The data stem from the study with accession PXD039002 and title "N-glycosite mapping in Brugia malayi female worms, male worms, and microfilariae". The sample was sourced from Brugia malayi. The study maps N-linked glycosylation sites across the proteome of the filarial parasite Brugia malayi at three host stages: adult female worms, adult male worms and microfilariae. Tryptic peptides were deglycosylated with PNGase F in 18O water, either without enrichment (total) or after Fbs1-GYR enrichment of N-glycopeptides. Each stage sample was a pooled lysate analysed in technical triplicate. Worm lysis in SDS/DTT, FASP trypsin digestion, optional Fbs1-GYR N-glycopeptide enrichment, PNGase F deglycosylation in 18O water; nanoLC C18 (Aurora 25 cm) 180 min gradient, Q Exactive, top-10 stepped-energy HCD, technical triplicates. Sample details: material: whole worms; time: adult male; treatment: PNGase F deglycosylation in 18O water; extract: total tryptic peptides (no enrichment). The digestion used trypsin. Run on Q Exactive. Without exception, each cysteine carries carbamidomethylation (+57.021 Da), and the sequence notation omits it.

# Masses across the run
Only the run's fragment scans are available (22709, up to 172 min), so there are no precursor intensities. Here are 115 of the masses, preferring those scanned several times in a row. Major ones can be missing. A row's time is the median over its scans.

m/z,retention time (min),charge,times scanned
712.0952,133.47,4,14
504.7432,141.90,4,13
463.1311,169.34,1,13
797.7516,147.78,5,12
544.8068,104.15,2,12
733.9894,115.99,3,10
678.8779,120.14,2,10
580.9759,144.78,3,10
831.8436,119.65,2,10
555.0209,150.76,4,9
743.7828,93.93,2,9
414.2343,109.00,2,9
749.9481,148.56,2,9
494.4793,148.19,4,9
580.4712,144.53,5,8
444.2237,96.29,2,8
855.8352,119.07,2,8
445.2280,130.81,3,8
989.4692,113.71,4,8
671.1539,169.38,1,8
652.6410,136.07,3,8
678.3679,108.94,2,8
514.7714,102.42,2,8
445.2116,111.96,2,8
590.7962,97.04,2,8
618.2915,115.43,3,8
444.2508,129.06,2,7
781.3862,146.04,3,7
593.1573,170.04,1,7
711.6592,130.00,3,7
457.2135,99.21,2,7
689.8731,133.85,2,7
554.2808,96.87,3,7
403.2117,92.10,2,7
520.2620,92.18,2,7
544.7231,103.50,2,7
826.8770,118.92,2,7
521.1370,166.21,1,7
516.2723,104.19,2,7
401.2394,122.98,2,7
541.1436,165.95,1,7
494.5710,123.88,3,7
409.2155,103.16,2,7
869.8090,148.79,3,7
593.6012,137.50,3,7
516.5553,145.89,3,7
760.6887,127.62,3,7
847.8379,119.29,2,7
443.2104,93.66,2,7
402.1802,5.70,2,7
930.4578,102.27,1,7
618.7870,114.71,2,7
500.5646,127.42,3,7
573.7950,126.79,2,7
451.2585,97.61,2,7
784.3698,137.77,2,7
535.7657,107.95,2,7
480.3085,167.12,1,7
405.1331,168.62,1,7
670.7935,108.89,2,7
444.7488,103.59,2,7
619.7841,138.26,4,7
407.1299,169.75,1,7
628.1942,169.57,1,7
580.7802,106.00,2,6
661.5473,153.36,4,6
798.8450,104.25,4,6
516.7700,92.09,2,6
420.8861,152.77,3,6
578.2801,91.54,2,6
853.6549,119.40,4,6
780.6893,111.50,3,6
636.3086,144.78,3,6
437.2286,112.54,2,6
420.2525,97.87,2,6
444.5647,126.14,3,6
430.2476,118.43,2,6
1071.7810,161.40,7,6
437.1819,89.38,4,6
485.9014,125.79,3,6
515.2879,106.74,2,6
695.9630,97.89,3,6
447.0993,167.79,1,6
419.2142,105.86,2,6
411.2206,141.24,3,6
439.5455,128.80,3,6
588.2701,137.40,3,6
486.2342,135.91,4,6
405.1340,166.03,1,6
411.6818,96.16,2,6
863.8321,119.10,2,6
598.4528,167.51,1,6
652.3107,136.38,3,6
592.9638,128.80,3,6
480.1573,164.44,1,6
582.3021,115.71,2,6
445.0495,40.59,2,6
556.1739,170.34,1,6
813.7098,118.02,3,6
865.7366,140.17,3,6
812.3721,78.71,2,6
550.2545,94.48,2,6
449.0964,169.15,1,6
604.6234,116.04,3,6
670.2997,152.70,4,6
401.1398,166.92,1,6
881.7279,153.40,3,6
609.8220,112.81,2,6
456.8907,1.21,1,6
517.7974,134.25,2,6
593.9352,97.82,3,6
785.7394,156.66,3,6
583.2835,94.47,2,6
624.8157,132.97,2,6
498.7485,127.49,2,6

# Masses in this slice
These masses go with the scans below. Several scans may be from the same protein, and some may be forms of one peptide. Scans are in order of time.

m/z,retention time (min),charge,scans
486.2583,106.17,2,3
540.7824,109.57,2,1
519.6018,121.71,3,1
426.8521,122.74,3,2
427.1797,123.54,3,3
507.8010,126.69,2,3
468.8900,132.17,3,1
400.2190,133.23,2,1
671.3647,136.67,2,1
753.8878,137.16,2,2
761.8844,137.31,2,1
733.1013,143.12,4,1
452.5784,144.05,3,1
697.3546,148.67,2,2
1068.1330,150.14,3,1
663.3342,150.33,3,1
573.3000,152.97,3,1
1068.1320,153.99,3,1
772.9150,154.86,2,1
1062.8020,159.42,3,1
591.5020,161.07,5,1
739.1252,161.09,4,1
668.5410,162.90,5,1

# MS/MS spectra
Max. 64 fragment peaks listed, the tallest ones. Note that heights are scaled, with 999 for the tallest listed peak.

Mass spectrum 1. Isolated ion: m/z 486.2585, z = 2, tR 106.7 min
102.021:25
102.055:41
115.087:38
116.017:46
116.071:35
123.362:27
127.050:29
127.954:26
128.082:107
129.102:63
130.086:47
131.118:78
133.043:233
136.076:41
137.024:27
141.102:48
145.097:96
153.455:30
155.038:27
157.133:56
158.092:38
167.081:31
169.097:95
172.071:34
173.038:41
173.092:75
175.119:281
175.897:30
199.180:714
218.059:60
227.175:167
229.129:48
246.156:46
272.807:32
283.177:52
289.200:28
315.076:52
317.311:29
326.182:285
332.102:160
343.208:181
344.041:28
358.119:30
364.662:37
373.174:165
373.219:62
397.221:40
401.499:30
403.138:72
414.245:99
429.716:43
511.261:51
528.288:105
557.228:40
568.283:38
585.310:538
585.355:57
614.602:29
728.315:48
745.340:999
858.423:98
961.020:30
Interpreted peaks: 175.119 y1 +R; 246.156 y2 +A; 343.208 y3 +P; 414.245 y4 +A; 528.288 y5 +N; 585.310 y6 +G; 745.340 y7 +C; 373.174 y7 2+; 858.423 y8 +L; 429.716 y8 2+; 227.175 b2 +LL; 158.092 y1-NH3; 229.129 y2-NH3; 326.182 y3-NH3; 397.221 y4-NH3; 511.261 y5-NH3; 568.283 y6-NH3; 728.315 y7-NH3; 364.662 y7-NH3 2+; 199.180 a2; 141.102 int AP-CO; 169.097 int AP; 172.071 int GN; 218.059 int CG; 332.102 int CGN; 403.138 int CGNA; 133.043 imm C(cam)
Ranked matches:
#1 LLCGNAPAR - 99%
From: Bm4711 (bma-ttr-45, A0A0J9XZR7)

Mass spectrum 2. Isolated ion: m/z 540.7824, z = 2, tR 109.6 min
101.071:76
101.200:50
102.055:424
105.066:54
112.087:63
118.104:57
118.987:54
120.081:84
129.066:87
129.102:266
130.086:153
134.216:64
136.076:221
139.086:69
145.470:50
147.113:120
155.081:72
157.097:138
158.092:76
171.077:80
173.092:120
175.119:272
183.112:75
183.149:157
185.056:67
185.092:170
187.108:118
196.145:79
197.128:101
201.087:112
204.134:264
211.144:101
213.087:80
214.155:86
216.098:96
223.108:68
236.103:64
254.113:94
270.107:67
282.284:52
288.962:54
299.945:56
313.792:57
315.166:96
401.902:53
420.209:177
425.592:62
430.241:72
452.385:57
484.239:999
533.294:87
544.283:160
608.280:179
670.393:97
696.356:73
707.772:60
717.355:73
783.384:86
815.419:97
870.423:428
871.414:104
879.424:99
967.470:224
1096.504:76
Interpreted peaks: 147.113 y1 +K; 204.134 y2 +G; 420.209 y4 +SE; 533.294 y5 +I; 696.356 y6 +Y; 783.384 y7 +S; 870.423 y8 +S; 967.470 y9 +P; 484.239 y9 2+; 211.144 b2 +IP; 129.102 y1-H2O; 130.086 y1-NH3; 187.108 y2-NH3; 315.166 y3-H2O; 183.149 a2; 157.097 int PS-CO; 185.092 int PS; 102.055 imm E; 136.076 imm Y
Ranked matches:
#1 IPSSYISEGK - 99%
From: Bm4711 (bma-ttr-45, A0A0J9XZR7)

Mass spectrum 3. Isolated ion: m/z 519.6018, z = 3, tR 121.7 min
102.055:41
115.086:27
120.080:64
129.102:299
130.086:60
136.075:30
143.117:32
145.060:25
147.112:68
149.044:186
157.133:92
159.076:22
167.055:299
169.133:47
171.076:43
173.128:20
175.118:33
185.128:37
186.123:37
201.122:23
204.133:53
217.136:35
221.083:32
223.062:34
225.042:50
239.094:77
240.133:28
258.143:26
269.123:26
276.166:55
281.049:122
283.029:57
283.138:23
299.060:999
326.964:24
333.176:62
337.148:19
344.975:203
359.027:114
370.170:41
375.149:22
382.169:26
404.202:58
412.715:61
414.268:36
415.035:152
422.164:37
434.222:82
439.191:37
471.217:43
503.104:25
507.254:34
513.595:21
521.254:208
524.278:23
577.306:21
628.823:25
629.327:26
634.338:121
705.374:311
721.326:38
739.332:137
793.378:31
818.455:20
Interpreted peaks: 147.112 y1 +K; 333.176 y3 +GE; 434.222 y4 +T; 521.254 y5 +S; 634.338 y6 +I; 705.374 y7 +A; 818.455 y8 +I; 628.823 y13 2+; 471.217 b5; 739.332 b8 +PNG; 370.170 b8 2+; 129.102 y1-H2O; 130.086 y1-NH3; 258.143 y2-H2O; 283.138 b3-H2O; 721.326 b8-H2O; 145.060 a2; 513.595 parent-H2O 3+; 269.123 int GPN; 375.149 int STGE; 382.169 int P[Oxidation]GPN; 439.191 int P[Oxidation]GPNG; 102.055 imm E; 629.327 y13 2+ M+1
Ranked matches:
#1 DGKP[Oxidation]GPNGIAISTGEK - 70%
From: Bm11095 (Bm11095, A0A0K0IQL5), if the peptide is right

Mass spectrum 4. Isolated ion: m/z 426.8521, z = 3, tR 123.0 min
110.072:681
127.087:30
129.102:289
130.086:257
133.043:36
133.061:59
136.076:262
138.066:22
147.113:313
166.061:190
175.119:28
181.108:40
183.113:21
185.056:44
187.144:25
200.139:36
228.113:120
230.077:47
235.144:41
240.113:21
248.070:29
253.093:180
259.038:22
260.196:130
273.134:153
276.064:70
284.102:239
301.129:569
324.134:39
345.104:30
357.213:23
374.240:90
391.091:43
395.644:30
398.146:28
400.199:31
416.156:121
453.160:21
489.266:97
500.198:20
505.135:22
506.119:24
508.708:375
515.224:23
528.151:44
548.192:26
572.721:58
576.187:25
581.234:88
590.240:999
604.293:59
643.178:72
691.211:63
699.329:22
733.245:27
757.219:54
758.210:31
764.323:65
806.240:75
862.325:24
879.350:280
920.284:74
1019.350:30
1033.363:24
Interpreted peaks: 147.113 y1 +K; 260.196 y2 +L; 374.240 y3 +N; 489.266 y4 +D; 604.293 y5 +D; 764.323 y6 +C; 879.350 y7 +D; 508.708 y8 2+ +H; 590.240 y9 2+ +Y; 400.199 b3 +VYH; 515.224 b4 +D; 395.644 b6 2+ +CD; 453.160 b7 2+ +D; 1019.350 b8 +N; 129.102 y1-H2O; 130.086 y1-NH3; 357.213 y3-NH3; 862.325 y7-NH3; 500.198 y8-NH3 2+; 581.234 y9-H2O 2+; 235.144 a2; 230.077 int DN; 248.070 int DC-CO; 253.093 int HD; 273.134 int YH-CO; 276.064 int DC; 301.129 int YH; 345.104 int DDN; 391.091 int DCD; 416.156 int YHD; 505.135 int CDDN; 506.119 int DCDD; 528.151 int HDCD; 576.187 int YHDC; 110.072 imm H; 133.043 imm C(cam); 136.076 imm Y
Ranked matches:
#1 VYHDCDDNLK - 99%
From: Bm4711 (bma-ttr-45, A0A0J9XZR7)

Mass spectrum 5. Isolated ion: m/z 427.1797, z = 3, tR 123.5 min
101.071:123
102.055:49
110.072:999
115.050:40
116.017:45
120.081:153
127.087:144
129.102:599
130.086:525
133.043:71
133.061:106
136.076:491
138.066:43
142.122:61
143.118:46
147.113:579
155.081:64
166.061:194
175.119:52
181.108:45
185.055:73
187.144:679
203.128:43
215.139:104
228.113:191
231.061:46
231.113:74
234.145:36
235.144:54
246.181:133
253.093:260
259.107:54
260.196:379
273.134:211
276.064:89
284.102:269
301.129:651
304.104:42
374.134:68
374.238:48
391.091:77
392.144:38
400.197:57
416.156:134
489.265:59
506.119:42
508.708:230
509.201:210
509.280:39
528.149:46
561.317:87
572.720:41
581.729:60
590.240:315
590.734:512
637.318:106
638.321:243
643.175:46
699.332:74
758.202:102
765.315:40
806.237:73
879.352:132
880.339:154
Interpreted peaks: 147.113 y1 +K; 260.196 y2 +L; 765.315 y6; 880.339 y7 +D; 509.201 y8 2+ +H; 590.734 y9 2+ +Y; 400.197 b3 +VYH; 129.102 y1-H2O; 130.086 y1-NH3; 581.729 y9-H2O 2+; 235.144 a2; 391.091 int DCD; 416.156 int YHD; 506.119 int DCDD; 528.149 int HDCD; 110.072 imm H; 133.043 imm C(cam); 136.076 imm Y
Ranked matches:
#1 VYHDCDDN[Deamidated]LK - 35%
From: Bm4711 (bma-ttr-45, A0A0J9XZR7), if the peptide is right

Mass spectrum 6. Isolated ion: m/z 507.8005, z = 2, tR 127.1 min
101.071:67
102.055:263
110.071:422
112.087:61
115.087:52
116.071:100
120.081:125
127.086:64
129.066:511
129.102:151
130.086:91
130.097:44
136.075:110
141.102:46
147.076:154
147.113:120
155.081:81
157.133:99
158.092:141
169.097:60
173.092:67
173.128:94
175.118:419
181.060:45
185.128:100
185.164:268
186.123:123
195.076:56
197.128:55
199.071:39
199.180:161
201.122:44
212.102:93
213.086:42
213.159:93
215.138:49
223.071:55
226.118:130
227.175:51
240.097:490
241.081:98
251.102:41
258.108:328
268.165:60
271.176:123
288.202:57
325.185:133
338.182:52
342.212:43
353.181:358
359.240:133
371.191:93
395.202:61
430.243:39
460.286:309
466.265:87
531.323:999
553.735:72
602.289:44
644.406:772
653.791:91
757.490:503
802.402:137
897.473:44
Interpreted peaks: 175.118 y1 +R; 288.202 y2 +L; 359.240 y3 +A; 460.286 y4 +T; 531.323 y5 +A; 644.406 y6 +I; 757.490 y7 +I; 258.108 b2 +EQ; 371.191 b3 +I; 158.092 y1-NH3; 271.176 y2-NH3; 342.212 y3-NH3; 240.097 b2-H2O; 241.081 b2-NH3; 353.181 b3-H2O; 466.265 b4-H2O; 102.055 a1; 155.081 int AT-H2O; 157.133 int IA-CO; 173.092 int AT; 185.128 int IA; 199.180 int II-CO; 227.175 int II; 101.071 imm Q; 112.087 imm R-NH3
Ranked matches:
#1 EQIIATALR - 99%
From: Bm8718 (Bm8718, A0A0J9XMP1)

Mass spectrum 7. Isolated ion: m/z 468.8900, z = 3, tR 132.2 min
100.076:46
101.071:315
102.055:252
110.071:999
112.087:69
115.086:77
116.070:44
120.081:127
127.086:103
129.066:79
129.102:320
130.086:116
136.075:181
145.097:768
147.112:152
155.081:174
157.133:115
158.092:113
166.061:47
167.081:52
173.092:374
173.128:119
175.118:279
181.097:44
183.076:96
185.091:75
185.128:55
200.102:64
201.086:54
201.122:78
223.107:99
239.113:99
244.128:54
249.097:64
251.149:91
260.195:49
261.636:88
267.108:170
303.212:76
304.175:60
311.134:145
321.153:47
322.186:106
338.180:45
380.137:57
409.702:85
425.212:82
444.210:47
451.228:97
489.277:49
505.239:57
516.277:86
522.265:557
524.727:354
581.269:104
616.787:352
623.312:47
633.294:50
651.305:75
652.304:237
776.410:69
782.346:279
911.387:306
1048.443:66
Interpreted peaks: 175.118 y1 +R; 338.180 y2 +Y; 425.212 y3 +S; 522.265 y4 +P; 261.636 y4 2+; 651.305 y5 +E; 782.346 y6 +M; 911.387 y7 +E; 1048.443 y8 +H; 524.727 y8 2+; 581.269 y9 2+ +I; 616.787 y10 2+ +A; 652.304 y11 2+ +A; 173.092 b2 +TA; 244.128 b3 +A; 623.312 b6 +IHE; 158.092 y1-NH3; 321.153 y2-NH3; 505.239 y4-NH3; 633.294 y5-H2O; 155.081 b2-H2O; 145.097 a2; 157.133 int AI-CO; 167.081 int PS-H2O; 185.091 int PS; 185.128 int AI; 239.113 int HE-CO; 249.097 int HE-H2O; 251.149 int IH; 267.108 int HE; 322.186 int AIH; 451.228 int AIHE; 102.055 imm E; 110.071 imm H; 112.087 imm R-NH3; 136.075 imm Y
Ranked matches:
#1 TAAIHEMEPSYR - 99%
From: Bm11095 (Bm11095, A0A0K0IQL5)

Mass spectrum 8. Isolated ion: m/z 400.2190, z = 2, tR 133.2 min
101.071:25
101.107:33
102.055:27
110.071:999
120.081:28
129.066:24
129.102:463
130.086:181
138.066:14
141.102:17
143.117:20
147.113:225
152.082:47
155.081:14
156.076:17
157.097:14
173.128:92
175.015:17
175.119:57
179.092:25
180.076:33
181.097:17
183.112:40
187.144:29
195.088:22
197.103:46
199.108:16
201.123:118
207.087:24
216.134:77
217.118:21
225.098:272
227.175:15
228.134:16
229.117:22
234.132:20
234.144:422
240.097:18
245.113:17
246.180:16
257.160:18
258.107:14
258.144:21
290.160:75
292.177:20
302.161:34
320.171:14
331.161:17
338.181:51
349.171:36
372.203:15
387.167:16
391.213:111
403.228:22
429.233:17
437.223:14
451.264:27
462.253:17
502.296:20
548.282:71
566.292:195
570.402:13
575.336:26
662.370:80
Interpreted peaks: 147.113 y1 +K; 234.144 y2 +S; 349.171 y3 +D; 462.253 y4 +L; 575.336 y5 +L; 662.370 y6 +S; 225.098 b2 +HS; 338.181 b3 +L; 451.264 b4 +L; 566.292 b5 +D; 129.102 y1-H2O; 130.086 y1-NH3; 216.134 y2-H2O; 217.118 y2-NH3; 331.161 y3-H2O; 207.087 b2-H2O; 320.171 b3-H2O; 548.282 b5-H2O; 197.103 a2; 391.213 parent-H2O 2+; 173.128 int SL-CO; 183.112 int SL-H2O; 201.123 int SL; 227.175 int LL; 229.117 int LD; 429.233 int SLLD; 101.107 imm K; 110.071 imm H
Ranked matches:
#1 HSLLDSK - 99%
From: 4-hydroxyphenylpyruvate dioxygenase (Bm2502, A0A1I9GEI8)

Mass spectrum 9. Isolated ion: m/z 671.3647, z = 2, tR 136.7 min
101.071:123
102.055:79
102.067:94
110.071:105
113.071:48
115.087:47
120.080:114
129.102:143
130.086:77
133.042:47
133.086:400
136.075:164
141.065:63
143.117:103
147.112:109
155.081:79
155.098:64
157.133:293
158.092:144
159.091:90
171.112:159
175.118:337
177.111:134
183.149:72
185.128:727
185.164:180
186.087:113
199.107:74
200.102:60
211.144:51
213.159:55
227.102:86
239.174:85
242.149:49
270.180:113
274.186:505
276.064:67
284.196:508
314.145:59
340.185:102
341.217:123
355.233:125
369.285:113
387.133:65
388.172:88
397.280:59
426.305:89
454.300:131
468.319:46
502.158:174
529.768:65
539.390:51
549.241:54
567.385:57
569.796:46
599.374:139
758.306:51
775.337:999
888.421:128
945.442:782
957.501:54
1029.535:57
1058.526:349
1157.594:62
Interpreted peaks: 175.118 y1 +R; 274.186 y2 +V; 549.241 y4 +CD; 775.337 y6 +PE; 388.172 y6 2+; 888.421 y7 +L; 945.442 y8 +G; 1058.526 y9 +I; 529.768 y9 2+; 1157.594 y10 +V; 185.128 b2 +LA; 284.196 b3 +V; 397.280 b4 +I; 454.300 b5 +G; 567.385 b6 +L; 158.092 y1-NH3; 758.306 y6-NH3; 157.133 a2; 369.285 a4; 426.305 a5; 539.390 a6; 143.117 int AV-CO; 171.112 int AV; 183.149 int LP-CO; 185.164 int VI-CO; 199.107 int PE-CO; 211.144 int LP; 213.159 int VI; 227.102 int PE; 270.180 int VIG; 276.064 int CD; 340.185 int LPE; 341.217 int AVIG; 387.133 int PEC; 502.158 int PECD; 102.055 imm E; 133.042 imm C(cam)
Ranked matches:
#1 LAVIGLPECDVR - 99%
From: 4-hydroxyphenylpyruvate dioxygenase (Bm2502, A0A1I9GEI8)

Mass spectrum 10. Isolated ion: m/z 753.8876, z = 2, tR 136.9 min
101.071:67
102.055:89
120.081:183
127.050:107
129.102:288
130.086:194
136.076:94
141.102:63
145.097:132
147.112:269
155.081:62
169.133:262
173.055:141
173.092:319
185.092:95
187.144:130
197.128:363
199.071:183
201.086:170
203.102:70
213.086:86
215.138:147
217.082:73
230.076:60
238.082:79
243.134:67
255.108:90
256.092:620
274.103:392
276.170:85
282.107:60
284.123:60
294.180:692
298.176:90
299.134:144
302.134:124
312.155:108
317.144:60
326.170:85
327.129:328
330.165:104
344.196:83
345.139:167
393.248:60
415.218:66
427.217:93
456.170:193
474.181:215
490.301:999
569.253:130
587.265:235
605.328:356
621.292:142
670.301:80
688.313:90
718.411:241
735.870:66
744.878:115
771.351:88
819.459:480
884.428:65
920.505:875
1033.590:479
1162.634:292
Interpreted peaks: 147.112 y1 +K; 294.180 y2 +F; 393.248 y3 +V; 490.301 y4 +P; 605.328 y5 +D; 718.411 y6 +I; 819.459 y7 +T; 920.505 y8 +T; 1033.590 y9 +L; 1162.634 y10 +E; 173.055 b2 +GD; 274.103 b3 +T; 345.139 b4 +A; 474.181 b5 +E; 587.265 b6 +L; 688.313 b7 +T; 129.102 y1-H2O; 130.086 y1-NH3; 276.170 y2-H2O; 256.092 b3-H2O; 327.129 b4-H2O; 456.170 b5-H2O; 569.253 b6-H2O; 670.301 b7-H2O; 771.351 b8-H2O; 884.428 b9-H2O; 317.144 a4; 744.878 parent-H2O 2+; 145.097 int TA-CO; 155.081 int TA-H2O; 169.133 int PV-CO; 173.092 int TA; 185.092 int DP-CO; 187.144 int LT-CO; 197.128 int PV; 199.071 int DT-H2O; 201.086 int AE; 203.102 int TT; 213.086 int DP; 215.138 int LT; 217.082 int DT; 243.134 int EL; 284.123 int TAE-H2O; 302.134 int TAE; 312.155 int DPV; 326.170 int IDP; 330.165 int TID; 344.196 int PVF; 415.218 int TAEL; 427.217 int TIDP; 102.055 imm E; 120.081 imm F
Ranked matches:
#1 GDTAELTTIDPVFK - 99%
From: Bm4711 (bma-ttr-45, A0A0J9XZR7)

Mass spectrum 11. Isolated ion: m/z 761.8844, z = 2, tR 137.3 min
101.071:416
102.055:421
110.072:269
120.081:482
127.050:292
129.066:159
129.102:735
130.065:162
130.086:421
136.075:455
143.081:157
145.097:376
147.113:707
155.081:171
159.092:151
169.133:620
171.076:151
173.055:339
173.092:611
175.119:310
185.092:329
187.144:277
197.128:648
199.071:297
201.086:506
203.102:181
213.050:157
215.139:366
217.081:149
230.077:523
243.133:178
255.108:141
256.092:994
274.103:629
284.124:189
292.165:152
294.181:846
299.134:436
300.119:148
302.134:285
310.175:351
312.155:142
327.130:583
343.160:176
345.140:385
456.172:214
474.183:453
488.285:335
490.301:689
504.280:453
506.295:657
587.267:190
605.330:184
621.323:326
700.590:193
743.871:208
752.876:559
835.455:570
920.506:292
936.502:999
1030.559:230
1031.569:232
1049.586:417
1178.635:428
Against scan 10, this peptide measures about 15.99 Da heavier. Shared peaks include scan 10's b2, b3, b4, b5, b6, y1 and y2. Moved by the same mass: that scan's y4 to 506.295, y5 to 621.323, y7 to 835.455, y8 to 936.502, y9 to 1049.586.
Interpreted peaks: 147.113 y1 +K; 294.181 y2 +F; 506.295 y4 +P[Oxidation]V; 621.323 y5 +D; 835.455 y7 +TI; 936.502 y8 +T; 1049.586 y9 +L; 1178.635 y10 +E; 173.055 b2 +GD; 274.103 b3 +T; 345.140 b4 +A; 474.183 b5 +E; 587.267 b6 +L; 129.102 y1-H2O; 130.086 y1-NH3; 488.285 y4-H2O; 1031.569 y9-H2O; 256.092 b3-H2O; 327.130 b4-H2O; 456.172 b5-H2O; 752.876 parent-H2O 2+; 145.097 int TA-CO; 155.081 int TA-H2O; 173.092 int TA; 185.092 int TT-H2O; 187.144 int LT-CO; 197.128 int LT-H2O; 199.071 int DT-H2O; 201.086 int AE; 203.102 int TT; 215.139 int LT; 217.081 int DT; 243.133 int EL; 284.124 int TAE-H2O; 302.134 int TAE; 102.055 imm E; 120.081 imm F
Ranked matches:
#1 GDTAELTTIDP[Oxidation]VFK - 65%
From: Bm4711 (bma-ttr-45, A0A0J9XZR7), if the peptide is right

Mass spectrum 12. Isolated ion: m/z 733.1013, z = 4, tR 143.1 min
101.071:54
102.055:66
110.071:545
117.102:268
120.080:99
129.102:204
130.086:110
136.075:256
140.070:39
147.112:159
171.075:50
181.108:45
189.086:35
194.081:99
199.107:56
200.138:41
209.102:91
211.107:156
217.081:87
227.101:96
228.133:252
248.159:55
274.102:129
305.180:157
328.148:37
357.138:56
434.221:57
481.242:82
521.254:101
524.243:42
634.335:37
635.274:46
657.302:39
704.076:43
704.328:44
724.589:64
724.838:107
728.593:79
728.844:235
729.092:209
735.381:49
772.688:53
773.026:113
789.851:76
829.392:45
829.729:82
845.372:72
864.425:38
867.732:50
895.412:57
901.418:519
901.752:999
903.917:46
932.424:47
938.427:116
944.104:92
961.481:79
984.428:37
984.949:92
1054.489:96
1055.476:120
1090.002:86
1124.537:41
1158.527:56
Interpreted peaks: 147.112 y1 +K; 248.159 y2 +T; 305.180 y3 +G; 434.221 y4 +E; 521.254 y5 +S; 634.335 y6 +L; 735.381 y7 +T; 864.425 y8 +E; 961.481 y9 +P; 481.242 y9 2+; 1124.537 y10 +Y; 1054.489 y19 2+; 1090.002 y20 2+ +A; 1158.527 y21 2+ +H; 772.688 y21 3+; 829.392 y23 3+ +GI; 867.732 y24 3+ +D; 901.418 y25 3+ +T; 944.104 y26 3+ +Q; 228.133 b2 +VQ; 984.949 b18 2+; 129.102 y1-H2O; 130.086 y1-NH3; 209.102 y4-NH3 2+; 211.107 b2-NH3; 200.138 a2; 728.593 parent-H2O 4+; 728.844 parent-NH3 4+; 189.086 int TD-CO; 199.107 int PE-CO; 217.081 int TD; 227.101 int PE; 274.102 int TDG; 328.148 int PET; 357.138 int PGSD; 657.302 int PETLSE; 101.071 imm Q; 102.055 imm E; 110.071 imm H; 136.075 imm Y; 729.092 parent-NH3 4+ M+1; 773.026 y21 3+ M+1; 829.729 y23 3+ M+1; 901.752 y25 3+ M+1
Ranked matches:
#1 VQTDGIHANDEIRPGSDYPETLSEGTK - 99%
From: ATP-dependent RNA helicase (Bm6864, A0A0K0JPY6)

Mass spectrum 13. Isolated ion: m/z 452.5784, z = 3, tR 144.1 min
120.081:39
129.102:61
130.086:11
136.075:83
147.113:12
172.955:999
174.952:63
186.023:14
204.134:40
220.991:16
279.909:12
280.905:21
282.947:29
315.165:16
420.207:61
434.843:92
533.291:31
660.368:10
Relative to scan 2, the neutral mass is about 275.16 Da heavier. The peaks in common include scan 2's y1, y2, y4 and y5.
Interpreted peaks: 147.113 y1 +K; 204.134 y2 +G; 420.207 y4 +SE; 533.291 y5 +I; 660.368 b6; 129.102 y1-H2O; 130.086 y1-NH3; 315.165 y3-H2O; 120.081 imm F; 136.075 imm Y
Ranked matches:
#1 FKIPSSYISEGK - 90%
From: Bm4711 (bma-ttr-45, A0A0J9XZR7)

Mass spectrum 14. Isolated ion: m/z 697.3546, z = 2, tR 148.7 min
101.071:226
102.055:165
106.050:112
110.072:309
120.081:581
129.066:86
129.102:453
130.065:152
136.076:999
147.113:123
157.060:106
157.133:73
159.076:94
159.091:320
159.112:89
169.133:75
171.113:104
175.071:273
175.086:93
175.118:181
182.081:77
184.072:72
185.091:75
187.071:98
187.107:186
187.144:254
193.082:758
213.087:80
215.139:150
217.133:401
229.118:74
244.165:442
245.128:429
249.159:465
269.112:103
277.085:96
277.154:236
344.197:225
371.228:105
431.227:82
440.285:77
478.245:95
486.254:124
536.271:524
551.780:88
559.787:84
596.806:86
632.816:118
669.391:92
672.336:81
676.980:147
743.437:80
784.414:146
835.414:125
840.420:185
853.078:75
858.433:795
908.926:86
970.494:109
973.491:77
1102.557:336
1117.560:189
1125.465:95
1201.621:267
Interpreted peaks: 106.050 y1 +S; 193.082 y2 +S; 536.271 y5 +PFV; 371.228 b3 +KEI; 486.254 b4 +D; 672.336 b5 +W; 858.433 b7 +SV; 478.245 b8 2+ +P; 1102.557 b9 +F; 551.780 b9 2+; 1201.621 b10 +V; 175.071 y2-H2O; 840.420 b7-H2O; 344.197 int VPF; 431.227 int SVPF; 102.055 imm E; 120.081 imm F; 159.091 imm W
Ranked matches:
#1 KEIDWSVPFVSS - 99%
From: carbonyl reductase (NADPH) (Bm1_44405, A0A0K0IP49)

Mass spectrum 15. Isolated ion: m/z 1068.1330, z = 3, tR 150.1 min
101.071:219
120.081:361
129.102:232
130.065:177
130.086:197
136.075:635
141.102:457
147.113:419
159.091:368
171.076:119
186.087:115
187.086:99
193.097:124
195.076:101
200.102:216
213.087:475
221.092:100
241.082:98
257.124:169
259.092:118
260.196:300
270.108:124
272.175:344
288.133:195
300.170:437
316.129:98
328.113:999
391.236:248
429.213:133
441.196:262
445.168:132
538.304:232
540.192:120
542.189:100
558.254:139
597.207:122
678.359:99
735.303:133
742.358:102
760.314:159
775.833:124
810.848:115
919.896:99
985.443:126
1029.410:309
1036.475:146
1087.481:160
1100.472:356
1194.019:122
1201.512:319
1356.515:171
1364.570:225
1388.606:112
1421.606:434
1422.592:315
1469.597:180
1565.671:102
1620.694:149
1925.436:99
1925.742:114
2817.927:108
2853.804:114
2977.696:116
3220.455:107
Interpreted peaks: 147.113 y1 +K; 260.196 y2 +L; 391.236 y3 +M; 538.304 y4 +F; 742.358 y6 +GM[Oxidation]; 985.443 y8 +DQ; 1100.472 y9 +D; 1201.512 y10 +T; 1364.570 y11 +Y; 1421.606 y12 +G; 1620.694 y14 +AQ; 810.848 y14 2+; 1087.481 y19 2+; 300.170 b2 +LW; 429.213 b3 +E; 558.254 b4 +E; 760.314 b6 +DS; 1029.410 b9 +GPD; 1356.515 b12 +PDD; 1469.597 b13 +L; 129.102 y1-H2O; 130.086 y1-NH3; 678.359 y6-CH4SO; 1036.475 y9-CH4SO; 272.175 a2; 186.087 int QG; 193.097 int GY-CO; 200.102 int AQ; 213.087 int PD; 221.092 int GY; 241.082 int EE-H2O; 257.124 int AQG; 259.092 int EE; 270.108 int GPD; 288.133 int WE-CO; 316.129 int WE; 328.113 int DPD; 441.196 int PDDL; 445.168 int WEE; 540.192 int PDPDD; 101.071 imm Q; 120.081 imm F; 136.075 imm Y; 159.091 imm W
Ranked matches:
#1 LWEEDSGPDPDDLLAQGYTDDQGM[Oxidation]FMLK - 99%
From: Bm4711 (bma-ttr-45, A0A0J9XZR7)

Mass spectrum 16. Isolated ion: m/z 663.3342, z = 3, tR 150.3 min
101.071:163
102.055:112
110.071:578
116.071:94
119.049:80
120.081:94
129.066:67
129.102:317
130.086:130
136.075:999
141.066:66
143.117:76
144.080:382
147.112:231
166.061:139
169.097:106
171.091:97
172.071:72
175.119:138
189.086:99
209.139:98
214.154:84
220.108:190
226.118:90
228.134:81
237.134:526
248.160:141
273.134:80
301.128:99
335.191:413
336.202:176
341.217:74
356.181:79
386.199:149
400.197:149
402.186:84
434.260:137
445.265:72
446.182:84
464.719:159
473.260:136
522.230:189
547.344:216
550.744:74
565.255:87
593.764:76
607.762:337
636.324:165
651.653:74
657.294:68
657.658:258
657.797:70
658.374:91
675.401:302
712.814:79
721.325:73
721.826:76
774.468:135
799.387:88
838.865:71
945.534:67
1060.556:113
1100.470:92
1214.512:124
Interpreted peaks: 147.112 y1 +K; 248.160 y2 +T; 335.191 y3 +S; 434.260 y4 +V; 547.344 y5 +L; 675.401 y6 +Q; 774.468 y7 +V; 945.534 y9 +GN; 1060.556 y10 +D; 237.134 b2 +VH; 336.202 b3 +V; 473.260 b4 +H; 636.324 b5 +Y; 799.387 b6 +Y; 400.197 b6 2+; 464.719 b7 2+ +E; 522.230 b8 2+ +D; 1100.470 b9 +G; 550.744 b9 2+; 1214.512 b10 +N; 607.762 b10 2+; 657.294 b11 2+ +V; 721.325 b12 2+ +Q; 129.102 y1-H2O; 130.086 y1-NH3; 116.071 y2-NH3 2+; 658.374 y6-NH3; 712.814 b12-NH3 2+; 209.139 a2; 445.265 a4; 657.658 parent-NH3 3+; 172.071 int GN; 189.086 int ST; 228.134 int VQ; 273.134 int HY-CO; 301.128 int HY; 341.217 int VQL; 101.071 imm Q; 102.055 imm E; 110.071 imm H; 136.075 imm Y; 657.797 b11 2+ M+1; 721.826 b12 2+ M+1
Ranked matches:
#1 VHVHYYEDGNVQLVSTK - 99%
From: F-actin-capping protein subunit alpha (Bma-cap-1, A0A4E9ESR8)

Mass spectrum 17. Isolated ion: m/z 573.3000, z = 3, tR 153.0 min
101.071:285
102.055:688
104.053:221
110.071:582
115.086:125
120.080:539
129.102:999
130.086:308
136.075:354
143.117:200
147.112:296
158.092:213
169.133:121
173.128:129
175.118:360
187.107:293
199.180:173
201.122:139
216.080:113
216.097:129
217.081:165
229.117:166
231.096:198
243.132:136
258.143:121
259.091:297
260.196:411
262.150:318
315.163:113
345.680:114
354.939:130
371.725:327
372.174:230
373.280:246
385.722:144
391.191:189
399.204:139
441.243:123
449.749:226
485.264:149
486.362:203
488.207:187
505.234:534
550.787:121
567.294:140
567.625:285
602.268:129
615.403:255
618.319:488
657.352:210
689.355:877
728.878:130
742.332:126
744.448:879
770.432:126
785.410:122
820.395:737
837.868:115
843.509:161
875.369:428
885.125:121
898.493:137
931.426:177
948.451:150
Interpreted peaks: 175.118 y1 +R; 262.150 y2 +S; 391.191 y3 +E; 505.234 y4 +N; 618.319 y5 +L; 689.355 y6 +A; 820.395 y7 +M; 948.451 y8 +Q; 129.102 b2 2+ +KK; 657.352 b6; 770.432 b7 +L; 385.722 b7 2+; 898.493 b8 +Q; 449.749 b8 2+; 550.787 b10 2+ +MA; 728.878 b13 2+ +LNE; 158.092 y1-NH3; 488.207 y4-NH3; 931.426 y8-NH3; 441.243 b8-NH3 2+; 567.294 parent-H2O 3+; 567.625 parent-NH3 3+; 201.122 int DI-CO; 217.081 int ES; 229.117 int DI; 101.071 imm Q; 102.055 imm E; 104.053 imm M
Ranked matches:
#1 KKDDIGLQMALNESR - 99%
From: BMA-EPN-1 (Bma-epn-1, A0A0K0JJB7)

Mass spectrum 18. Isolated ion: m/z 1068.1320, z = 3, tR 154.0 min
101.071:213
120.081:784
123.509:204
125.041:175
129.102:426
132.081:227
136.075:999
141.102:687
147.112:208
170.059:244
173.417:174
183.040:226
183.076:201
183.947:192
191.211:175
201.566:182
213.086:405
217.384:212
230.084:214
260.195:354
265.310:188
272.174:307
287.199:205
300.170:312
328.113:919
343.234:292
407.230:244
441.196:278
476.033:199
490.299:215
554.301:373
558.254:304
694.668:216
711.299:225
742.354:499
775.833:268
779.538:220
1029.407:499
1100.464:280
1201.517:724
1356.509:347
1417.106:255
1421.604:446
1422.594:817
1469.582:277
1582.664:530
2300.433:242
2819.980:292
Same precursor as scan 15, but 4 min later. A modification may sit on another residue here, which would move the fragments between the two sites. Shared peaks include that scan's b12, b13, y1, y2, y6, y9, y10 and y12.
Interpreted peaks: 147.112 y1 +K; 260.195 y2 +L; 407.230 y3 +M[Oxidation]; 554.301 y4 +F; 742.354 y6 +GM; 1100.464 y9 +DDQ; 1201.517 y10 +T; 1421.604 y12 +GY; 711.299 y12 2+; 300.170 b2 +LW; 558.254 b4 +EE; 1029.407 b9; 1356.509 b12 +PDD; 1469.582 b13 +L; 1582.664 b14 +L; 129.102 y1-H2O; 343.234 y3-CH4SO; 490.299 y4-CH4SO; 272.174 a2; 213.086 int PD; 328.113 int DPD; 441.196 int PDDL; 101.071 imm Q; 120.081 imm F; 136.075 imm Y
Ranked matches:
#1 LWEEDSGPDPDDLLAQGYTDDQGMFM[Oxidation]LK - 99%
From: Bm4711 (bma-ttr-45, A0A0J9XZR7)

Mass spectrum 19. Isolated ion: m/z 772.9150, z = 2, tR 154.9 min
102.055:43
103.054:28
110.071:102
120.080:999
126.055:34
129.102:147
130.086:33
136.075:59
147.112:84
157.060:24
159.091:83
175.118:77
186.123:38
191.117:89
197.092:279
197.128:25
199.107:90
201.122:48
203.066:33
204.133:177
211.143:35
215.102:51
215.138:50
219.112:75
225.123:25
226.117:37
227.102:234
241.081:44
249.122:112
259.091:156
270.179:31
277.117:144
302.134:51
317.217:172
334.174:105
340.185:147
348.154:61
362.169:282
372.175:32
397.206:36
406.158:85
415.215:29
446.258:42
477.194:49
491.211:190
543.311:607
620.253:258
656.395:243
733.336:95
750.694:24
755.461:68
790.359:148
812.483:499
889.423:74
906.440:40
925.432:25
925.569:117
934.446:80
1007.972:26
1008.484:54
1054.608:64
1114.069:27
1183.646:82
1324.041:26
Interpreted peaks: 147.112 y1 +K; 204.133 y2 +G; 317.217 y3 +L; 446.258 y4 +E; 543.311 y5 +P; 656.395 y6 +L; 755.461 y7 +V; 812.483 y8 +G; 925.569 y9 +L; 1054.608 y10 +E; 1183.646 y11 +E; 215.102 b2 +[Acetyl]-TA; 362.169 b3 +F; 491.211 b4 +E; 620.253 b5 +E; 733.336 b6 +L; 790.359 b7 +G; 889.423 b8 +V; 129.102 y1-H2O; 130.086 y1-NH3; 186.123 y2-H2O; 197.092 b2-H2O; 334.174 a3; 191.117 int AF-CO; 199.107 int PE-CO; 211.143 int LP; 219.112 int AF; 227.102 int PE; 241.081 int EE-H2O; 249.122 int FE-CO; 259.091 int EE; 270.179 int LGV; 277.117 int FE; 340.185 int LPE; 348.154 int AFE; 372.175 int EEL; 397.206 int PELG; 406.158 int FEE; 477.194 int AFEE; 102.055 imm E; 120.080 imm F
Ranked matches:
#1 [Acetyl]-TAFEELGVLPELGK - 99%
From: ATP-dependent RNA helicase (Bm6864, A0A0K0JPY6)

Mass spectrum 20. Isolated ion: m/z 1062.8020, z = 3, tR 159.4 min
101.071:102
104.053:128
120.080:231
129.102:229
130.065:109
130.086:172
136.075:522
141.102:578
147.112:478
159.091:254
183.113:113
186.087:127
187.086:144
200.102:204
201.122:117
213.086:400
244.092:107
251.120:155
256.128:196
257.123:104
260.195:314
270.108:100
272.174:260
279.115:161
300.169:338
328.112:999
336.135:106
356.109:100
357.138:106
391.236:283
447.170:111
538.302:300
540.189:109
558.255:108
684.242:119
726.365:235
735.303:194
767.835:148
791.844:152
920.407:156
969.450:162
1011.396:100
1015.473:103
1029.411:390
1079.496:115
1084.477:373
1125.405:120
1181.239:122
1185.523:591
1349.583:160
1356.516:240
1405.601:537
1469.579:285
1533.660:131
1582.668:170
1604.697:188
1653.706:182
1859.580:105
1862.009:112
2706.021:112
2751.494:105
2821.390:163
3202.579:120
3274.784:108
Compared with scan 18, this peptide measures about 15.99 Da lighter. Shared peaks include scan 18's b2, b4, b9, b12, b14, y1 and y2. Moved by the same mass: that scan's y3 to 391.236, y4 to 538.302, y6 to 726.365, y9 to 1084.477, y10 to 1185.523.
Interpreted peaks: 147.112 y1 +K; 260.195 y2 +L; 391.236 y3 +M; 538.302 y4 +F; 726.365 y6 +GM; 969.450 y8 +DQ; 1084.477 y9 +D; 1185.523 y10 +T; 1405.601 y12 +GY; 1533.660 y13 +Q; 1604.697 y14 +A; 1079.496 y19 2+; 300.169 b2 +LW; 558.255 b4 +EE; 1029.411 b9; 1356.516 b12 +PDD; 1582.668 b14 +LL; 1653.706 b15 +A; 129.102 y1-H2O; 130.086 y1-NH3; 1011.396 b9-H2O; 272.174 a2; 186.087 int QG; 200.102 int AQ; 213.086 int PD; 244.092 int DQ; 251.120 int MF-CO; 257.123 int AQG; 270.108 int GPD; 279.115 int MF; 328.112 int DPD; 336.135 int GMF; 357.138 int DSGP; 540.189 int PDPDD; 101.071 imm Q; 104.053 imm M; 120.080 imm F; 136.075 imm Y; 159.091 imm W
Ranked matches:
#1 LWEEDSGPDPDDLLAQGYTDDQGMFMLK - 99%
From: Bm4711 (bma-ttr-45, A0A0J9XZR7)

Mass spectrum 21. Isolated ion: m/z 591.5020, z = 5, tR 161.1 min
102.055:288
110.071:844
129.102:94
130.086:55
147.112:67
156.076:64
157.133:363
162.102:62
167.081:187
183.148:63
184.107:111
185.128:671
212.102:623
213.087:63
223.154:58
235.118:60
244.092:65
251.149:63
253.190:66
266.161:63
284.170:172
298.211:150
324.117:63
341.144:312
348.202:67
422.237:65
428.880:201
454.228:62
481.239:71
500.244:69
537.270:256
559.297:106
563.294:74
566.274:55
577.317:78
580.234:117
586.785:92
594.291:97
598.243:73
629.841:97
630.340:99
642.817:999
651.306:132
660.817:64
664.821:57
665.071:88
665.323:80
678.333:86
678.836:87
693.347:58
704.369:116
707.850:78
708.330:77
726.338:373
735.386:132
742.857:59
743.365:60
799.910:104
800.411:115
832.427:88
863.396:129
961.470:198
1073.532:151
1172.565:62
Interpreted peaks: 147.112 y1 +K; 284.170 y2 +H; 500.244 y4 +SE; 726.338 y6 +PE; 863.396 y7 +H; 1073.532 y9 +PL; 537.270 y9 2+; 594.291 y10 2+ +N; 642.817 y11 2+ +P; 428.880 y11 3+; 678.333 y12 2+ +A; 742.857 y13 2+ +E; 185.128 b2 +IA; 298.211 b3 +L; 629.841 b11 2+; 735.386 b13 2+ +PN; 799.910 b14 2+ +E; 129.102 y1-H2O; 130.086 y1-NH3; 266.161 y2-H2O; 708.330 y6-H2O; 157.133 a2; 184.107 int PN-CO; 212.102 int PN; 213.087 int PD; 223.154 int IH-CO; 235.118 int HP; 244.092 int DQ; 251.149 int IH; 341.144 int PDQ; 348.202 int PLH; 422.237 int PNPL; 454.228 int LPDQ; 559.297 int PNPLH; 580.234 int PESEH; 704.369 int PDQIHI; 102.055 imm E; 110.071 imm H; 630.340 b11 2+ M+1; 678.836 y12 2+ M+1; 743.365 y13 2+ M+1; 800.411 b14 2+ M+1
Ranked matches:
#1 IALPDQIHIQEPNEAPNPLHPESEHK - 99%
From: 40S ribosomal protein S3 (bma-rps-3, A0A0J9XU21)

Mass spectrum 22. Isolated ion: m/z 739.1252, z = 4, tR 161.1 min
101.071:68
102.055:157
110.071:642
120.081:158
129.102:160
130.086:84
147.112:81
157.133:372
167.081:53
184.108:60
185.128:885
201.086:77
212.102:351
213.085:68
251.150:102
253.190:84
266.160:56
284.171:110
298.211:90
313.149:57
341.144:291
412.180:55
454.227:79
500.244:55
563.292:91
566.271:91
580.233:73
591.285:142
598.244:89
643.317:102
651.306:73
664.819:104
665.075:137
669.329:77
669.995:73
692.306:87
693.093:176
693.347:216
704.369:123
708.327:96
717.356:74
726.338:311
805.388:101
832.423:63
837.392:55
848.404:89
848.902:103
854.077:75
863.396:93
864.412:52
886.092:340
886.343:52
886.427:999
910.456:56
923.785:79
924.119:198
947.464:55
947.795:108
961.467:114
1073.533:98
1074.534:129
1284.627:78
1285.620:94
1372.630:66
The same neutral mass as scan 21, at another charge and at about the same time. The peaks in common include that scan's b2, b3, y1, y2, y4, y6, y7 and y9.
Interpreted peaks: 147.112 y1 +K; 284.171 y2 +H; 500.244 y4 +SE; 726.338 y6 +PE; 863.396 y7 +H; 1073.533 y9 +PL; 1284.627 y11 +PN; 848.404 y15 2+; 886.092 y23 3+; 664.819 y23 4+; 923.785 y24 3+ +L; 693.093 y24 4+; 947.464 y25 3+ +A; 185.128 b2 +IA; 298.211 b3 +L; 129.102 y1-H2O; 130.086 y1-NH3; 266.160 y2-H2O; 708.327 y6-H2O; 669.329 y12-H2O 2+; 157.133 a2; 341.144 int PDQ; 412.180 int PNEA; 454.227 int LPDQ; 580.233 int PESEH; 591.285 int PDQIH; 704.369 int PDQIHI; 101.071 imm Q; 102.055 imm E; 110.071 imm H; 665.075 y23 4+ M+1; 693.347 y24 4+ M+1; 848.902 y15 2+ M+1; 886.427 y23 3+ M+1; 924.119 y24 3+ M+1; 947.795 y25 3+ M+1; 1074.534 y9 M+1; 1285.620 y11 M+1
Ranked matches:
#1 IALPDQIHIQEPNEAPNPLHPESEHK - 90%
From: 40S ribosomal protein S3 (bma-rps-3, A0A0J9XU21)

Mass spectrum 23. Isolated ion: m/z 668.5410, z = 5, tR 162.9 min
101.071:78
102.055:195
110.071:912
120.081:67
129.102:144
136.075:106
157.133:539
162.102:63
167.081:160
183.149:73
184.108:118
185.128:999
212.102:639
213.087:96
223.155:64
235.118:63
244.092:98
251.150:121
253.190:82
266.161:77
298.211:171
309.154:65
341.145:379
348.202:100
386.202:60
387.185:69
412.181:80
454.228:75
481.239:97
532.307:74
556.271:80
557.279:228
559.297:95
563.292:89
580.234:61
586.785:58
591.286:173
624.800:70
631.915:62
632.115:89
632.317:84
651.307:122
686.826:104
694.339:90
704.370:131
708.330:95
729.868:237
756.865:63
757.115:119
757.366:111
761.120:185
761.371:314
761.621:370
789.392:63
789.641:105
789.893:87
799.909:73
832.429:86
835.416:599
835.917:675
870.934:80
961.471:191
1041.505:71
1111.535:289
Compared with scan 21, this peptide measures about 385.20 Da heavier. The peaks in common include scan 21's b2, b3 and b14 2+. Moved by the same mass, divided by the ion's charge: that scan's y1 to 532.307 (y4 here), y6 to 1111.535 (y9 here), y9 2+ to 729.868 (y12 2+ here), y11 3+ to 557.279 (y14 3+ here), y12 2+ to 870.934 (y15 2+ here).
Interpreted peaks: 532.307 y4; 1111.535 y9; 556.271 y9 2+; 624.800 y10 2+ +H; 729.868 y12 2+ +PL; 557.279 y14 3+ +PN; 870.934 y15 2+ +A; 694.339 y18 3+ +PNE; 185.128 b2 +IA; 298.211 b3 +L; 799.909 b14 2+; 129.102 y1-H2O; 386.202 y3-H2O; 387.185 y3-NH3; 157.133 a2; 184.108 int PN-CO; 212.102 int PN; 213.087 int PD; 223.155 int IH-CO; 235.118 int HP; 244.092 int DQ; 251.150 int IH; 266.161 int HK; 309.154 int PNP; 341.145 int PDQ; 348.202 int PLH; 412.181 int PNEA; 454.228 int LPDQ; 559.297 int PNPLH; 580.234 int PESEH; 591.286 int PDQIH; 704.370 int PDQIHI; 708.330 int PESEHK; 101.071 imm Q; 102.055 imm E; 110.071 imm H
Ranked matches:
#1 IALPDQIHIQEPNEAPNPLHPESEHKQEK - 90%
From: 40S ribosomal protein S3 (bma-rps-3, A0A0J9XU21)

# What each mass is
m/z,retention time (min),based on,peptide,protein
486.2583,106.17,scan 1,LLCGNAPAR,bma-ttr-45
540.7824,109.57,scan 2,IPSSYISEGK,bma-ttr-45
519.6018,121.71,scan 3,DGKP[Oxidation]GPNGIAISTGEK (uncertain),"Bm11095 (A0A0K0IQL5), if the peptide is right"
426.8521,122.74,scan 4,VYHDCDDNLK,bma-ttr-45
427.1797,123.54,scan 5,VYHDCDDN[Deamidated]LK (only a guess),"bma-ttr-45, if the peptide is right"
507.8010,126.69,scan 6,EQIIATALR,Bm8718 (A0A0J9XMP1)
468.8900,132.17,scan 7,TAAIHEMEPSYR,Bm11095 (A0A0K0IQL5)
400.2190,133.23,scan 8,HSLLDSK,4-hydroxyphenylpyruvate dioxygenase (A0A1I9GEI8)
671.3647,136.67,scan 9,LAVIGLPECDVR,4-hydroxyphenylpyruvate dioxygenase (A0A1I9GEI8)
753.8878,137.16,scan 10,GDTAELTTIDPVFK,bma-ttr-45
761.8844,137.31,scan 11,GDTAELTTIDP[Oxidation]VFK (uncertain),"bma-ttr-45, if the peptide is right"
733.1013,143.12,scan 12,VQTDGIHANDEIRPGSDYPETLSEGTK,ATP-dependent RNA helicase (A0A0K0JPY6)
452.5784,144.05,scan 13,FKIPSSYISEGK,bma-ttr-45
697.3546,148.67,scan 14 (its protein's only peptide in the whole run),KEIDWSVPFVSS,carbonyl reductase (NADPH) (A0A0K0IP49) (rests on one peptide)
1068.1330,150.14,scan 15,LWEEDSGPDPDDLLAQGYTDDQGM[Oxidation]FMLK,bma-ttr-45
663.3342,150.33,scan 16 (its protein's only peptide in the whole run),VHVHYYEDGNVQLVSTK,Bma-cap-1 (rests on one peptide)
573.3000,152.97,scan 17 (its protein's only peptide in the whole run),KKDDIGLQMALNESR,Bma-epn-1 (rests on one peptide)
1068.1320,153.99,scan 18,LWEEDSGPDPDDLLAQGYTDDQGMFM[Oxidation]LK,bma-ttr-45
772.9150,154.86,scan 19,[Acetyl]-TAFEELGVLPELGK,ATP-dependent RNA helicase (A0A0K0JPY6)
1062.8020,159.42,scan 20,LWEEDSGPDPDDLLAQGYTDDQGMFMLK,bma-ttr-45
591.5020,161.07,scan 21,IALPDQIHIQEPNEAPNPLHPESEHK,bma-rps-3
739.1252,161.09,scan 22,IALPDQIHIQEPNEAPNPLHPESEHK,bma-rps-3
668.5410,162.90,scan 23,IALPDQIHIQEPNEAPNPLHPESEHKQEK,bma-rps-3

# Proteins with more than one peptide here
- Scans 1, 2, 4, 10, 13, 15, 18 and 20: 6 peptides of Bm4711 (bma-ttr-45, A0A0J9XZR7). These scans cover residues 44-52, 58-109 and 117-128 of its 155 residues. Scans 5 and 11 may belong here too.
- Scans 8 and 9: 2 peptides of 4-hydroxyphenylpyruvate dioxygenase (Bm2502, A0A1I9GEI8). These scans cover residues 148-166 of its 403 residues.
- Scans 12 and 19: 2 peptides of ATP-dependent RNA helicase (Bm6864, A0A0K0JPY6). These scans cover residues 2-15 and 463-489 of its 729 residues.
- Scans 21, 22 and 23: 2 peptides of 40S ribosomal protein S3 (bma-rps-3, A0A0J9XU21). These scans cover residues 205-233 of its 250 residues.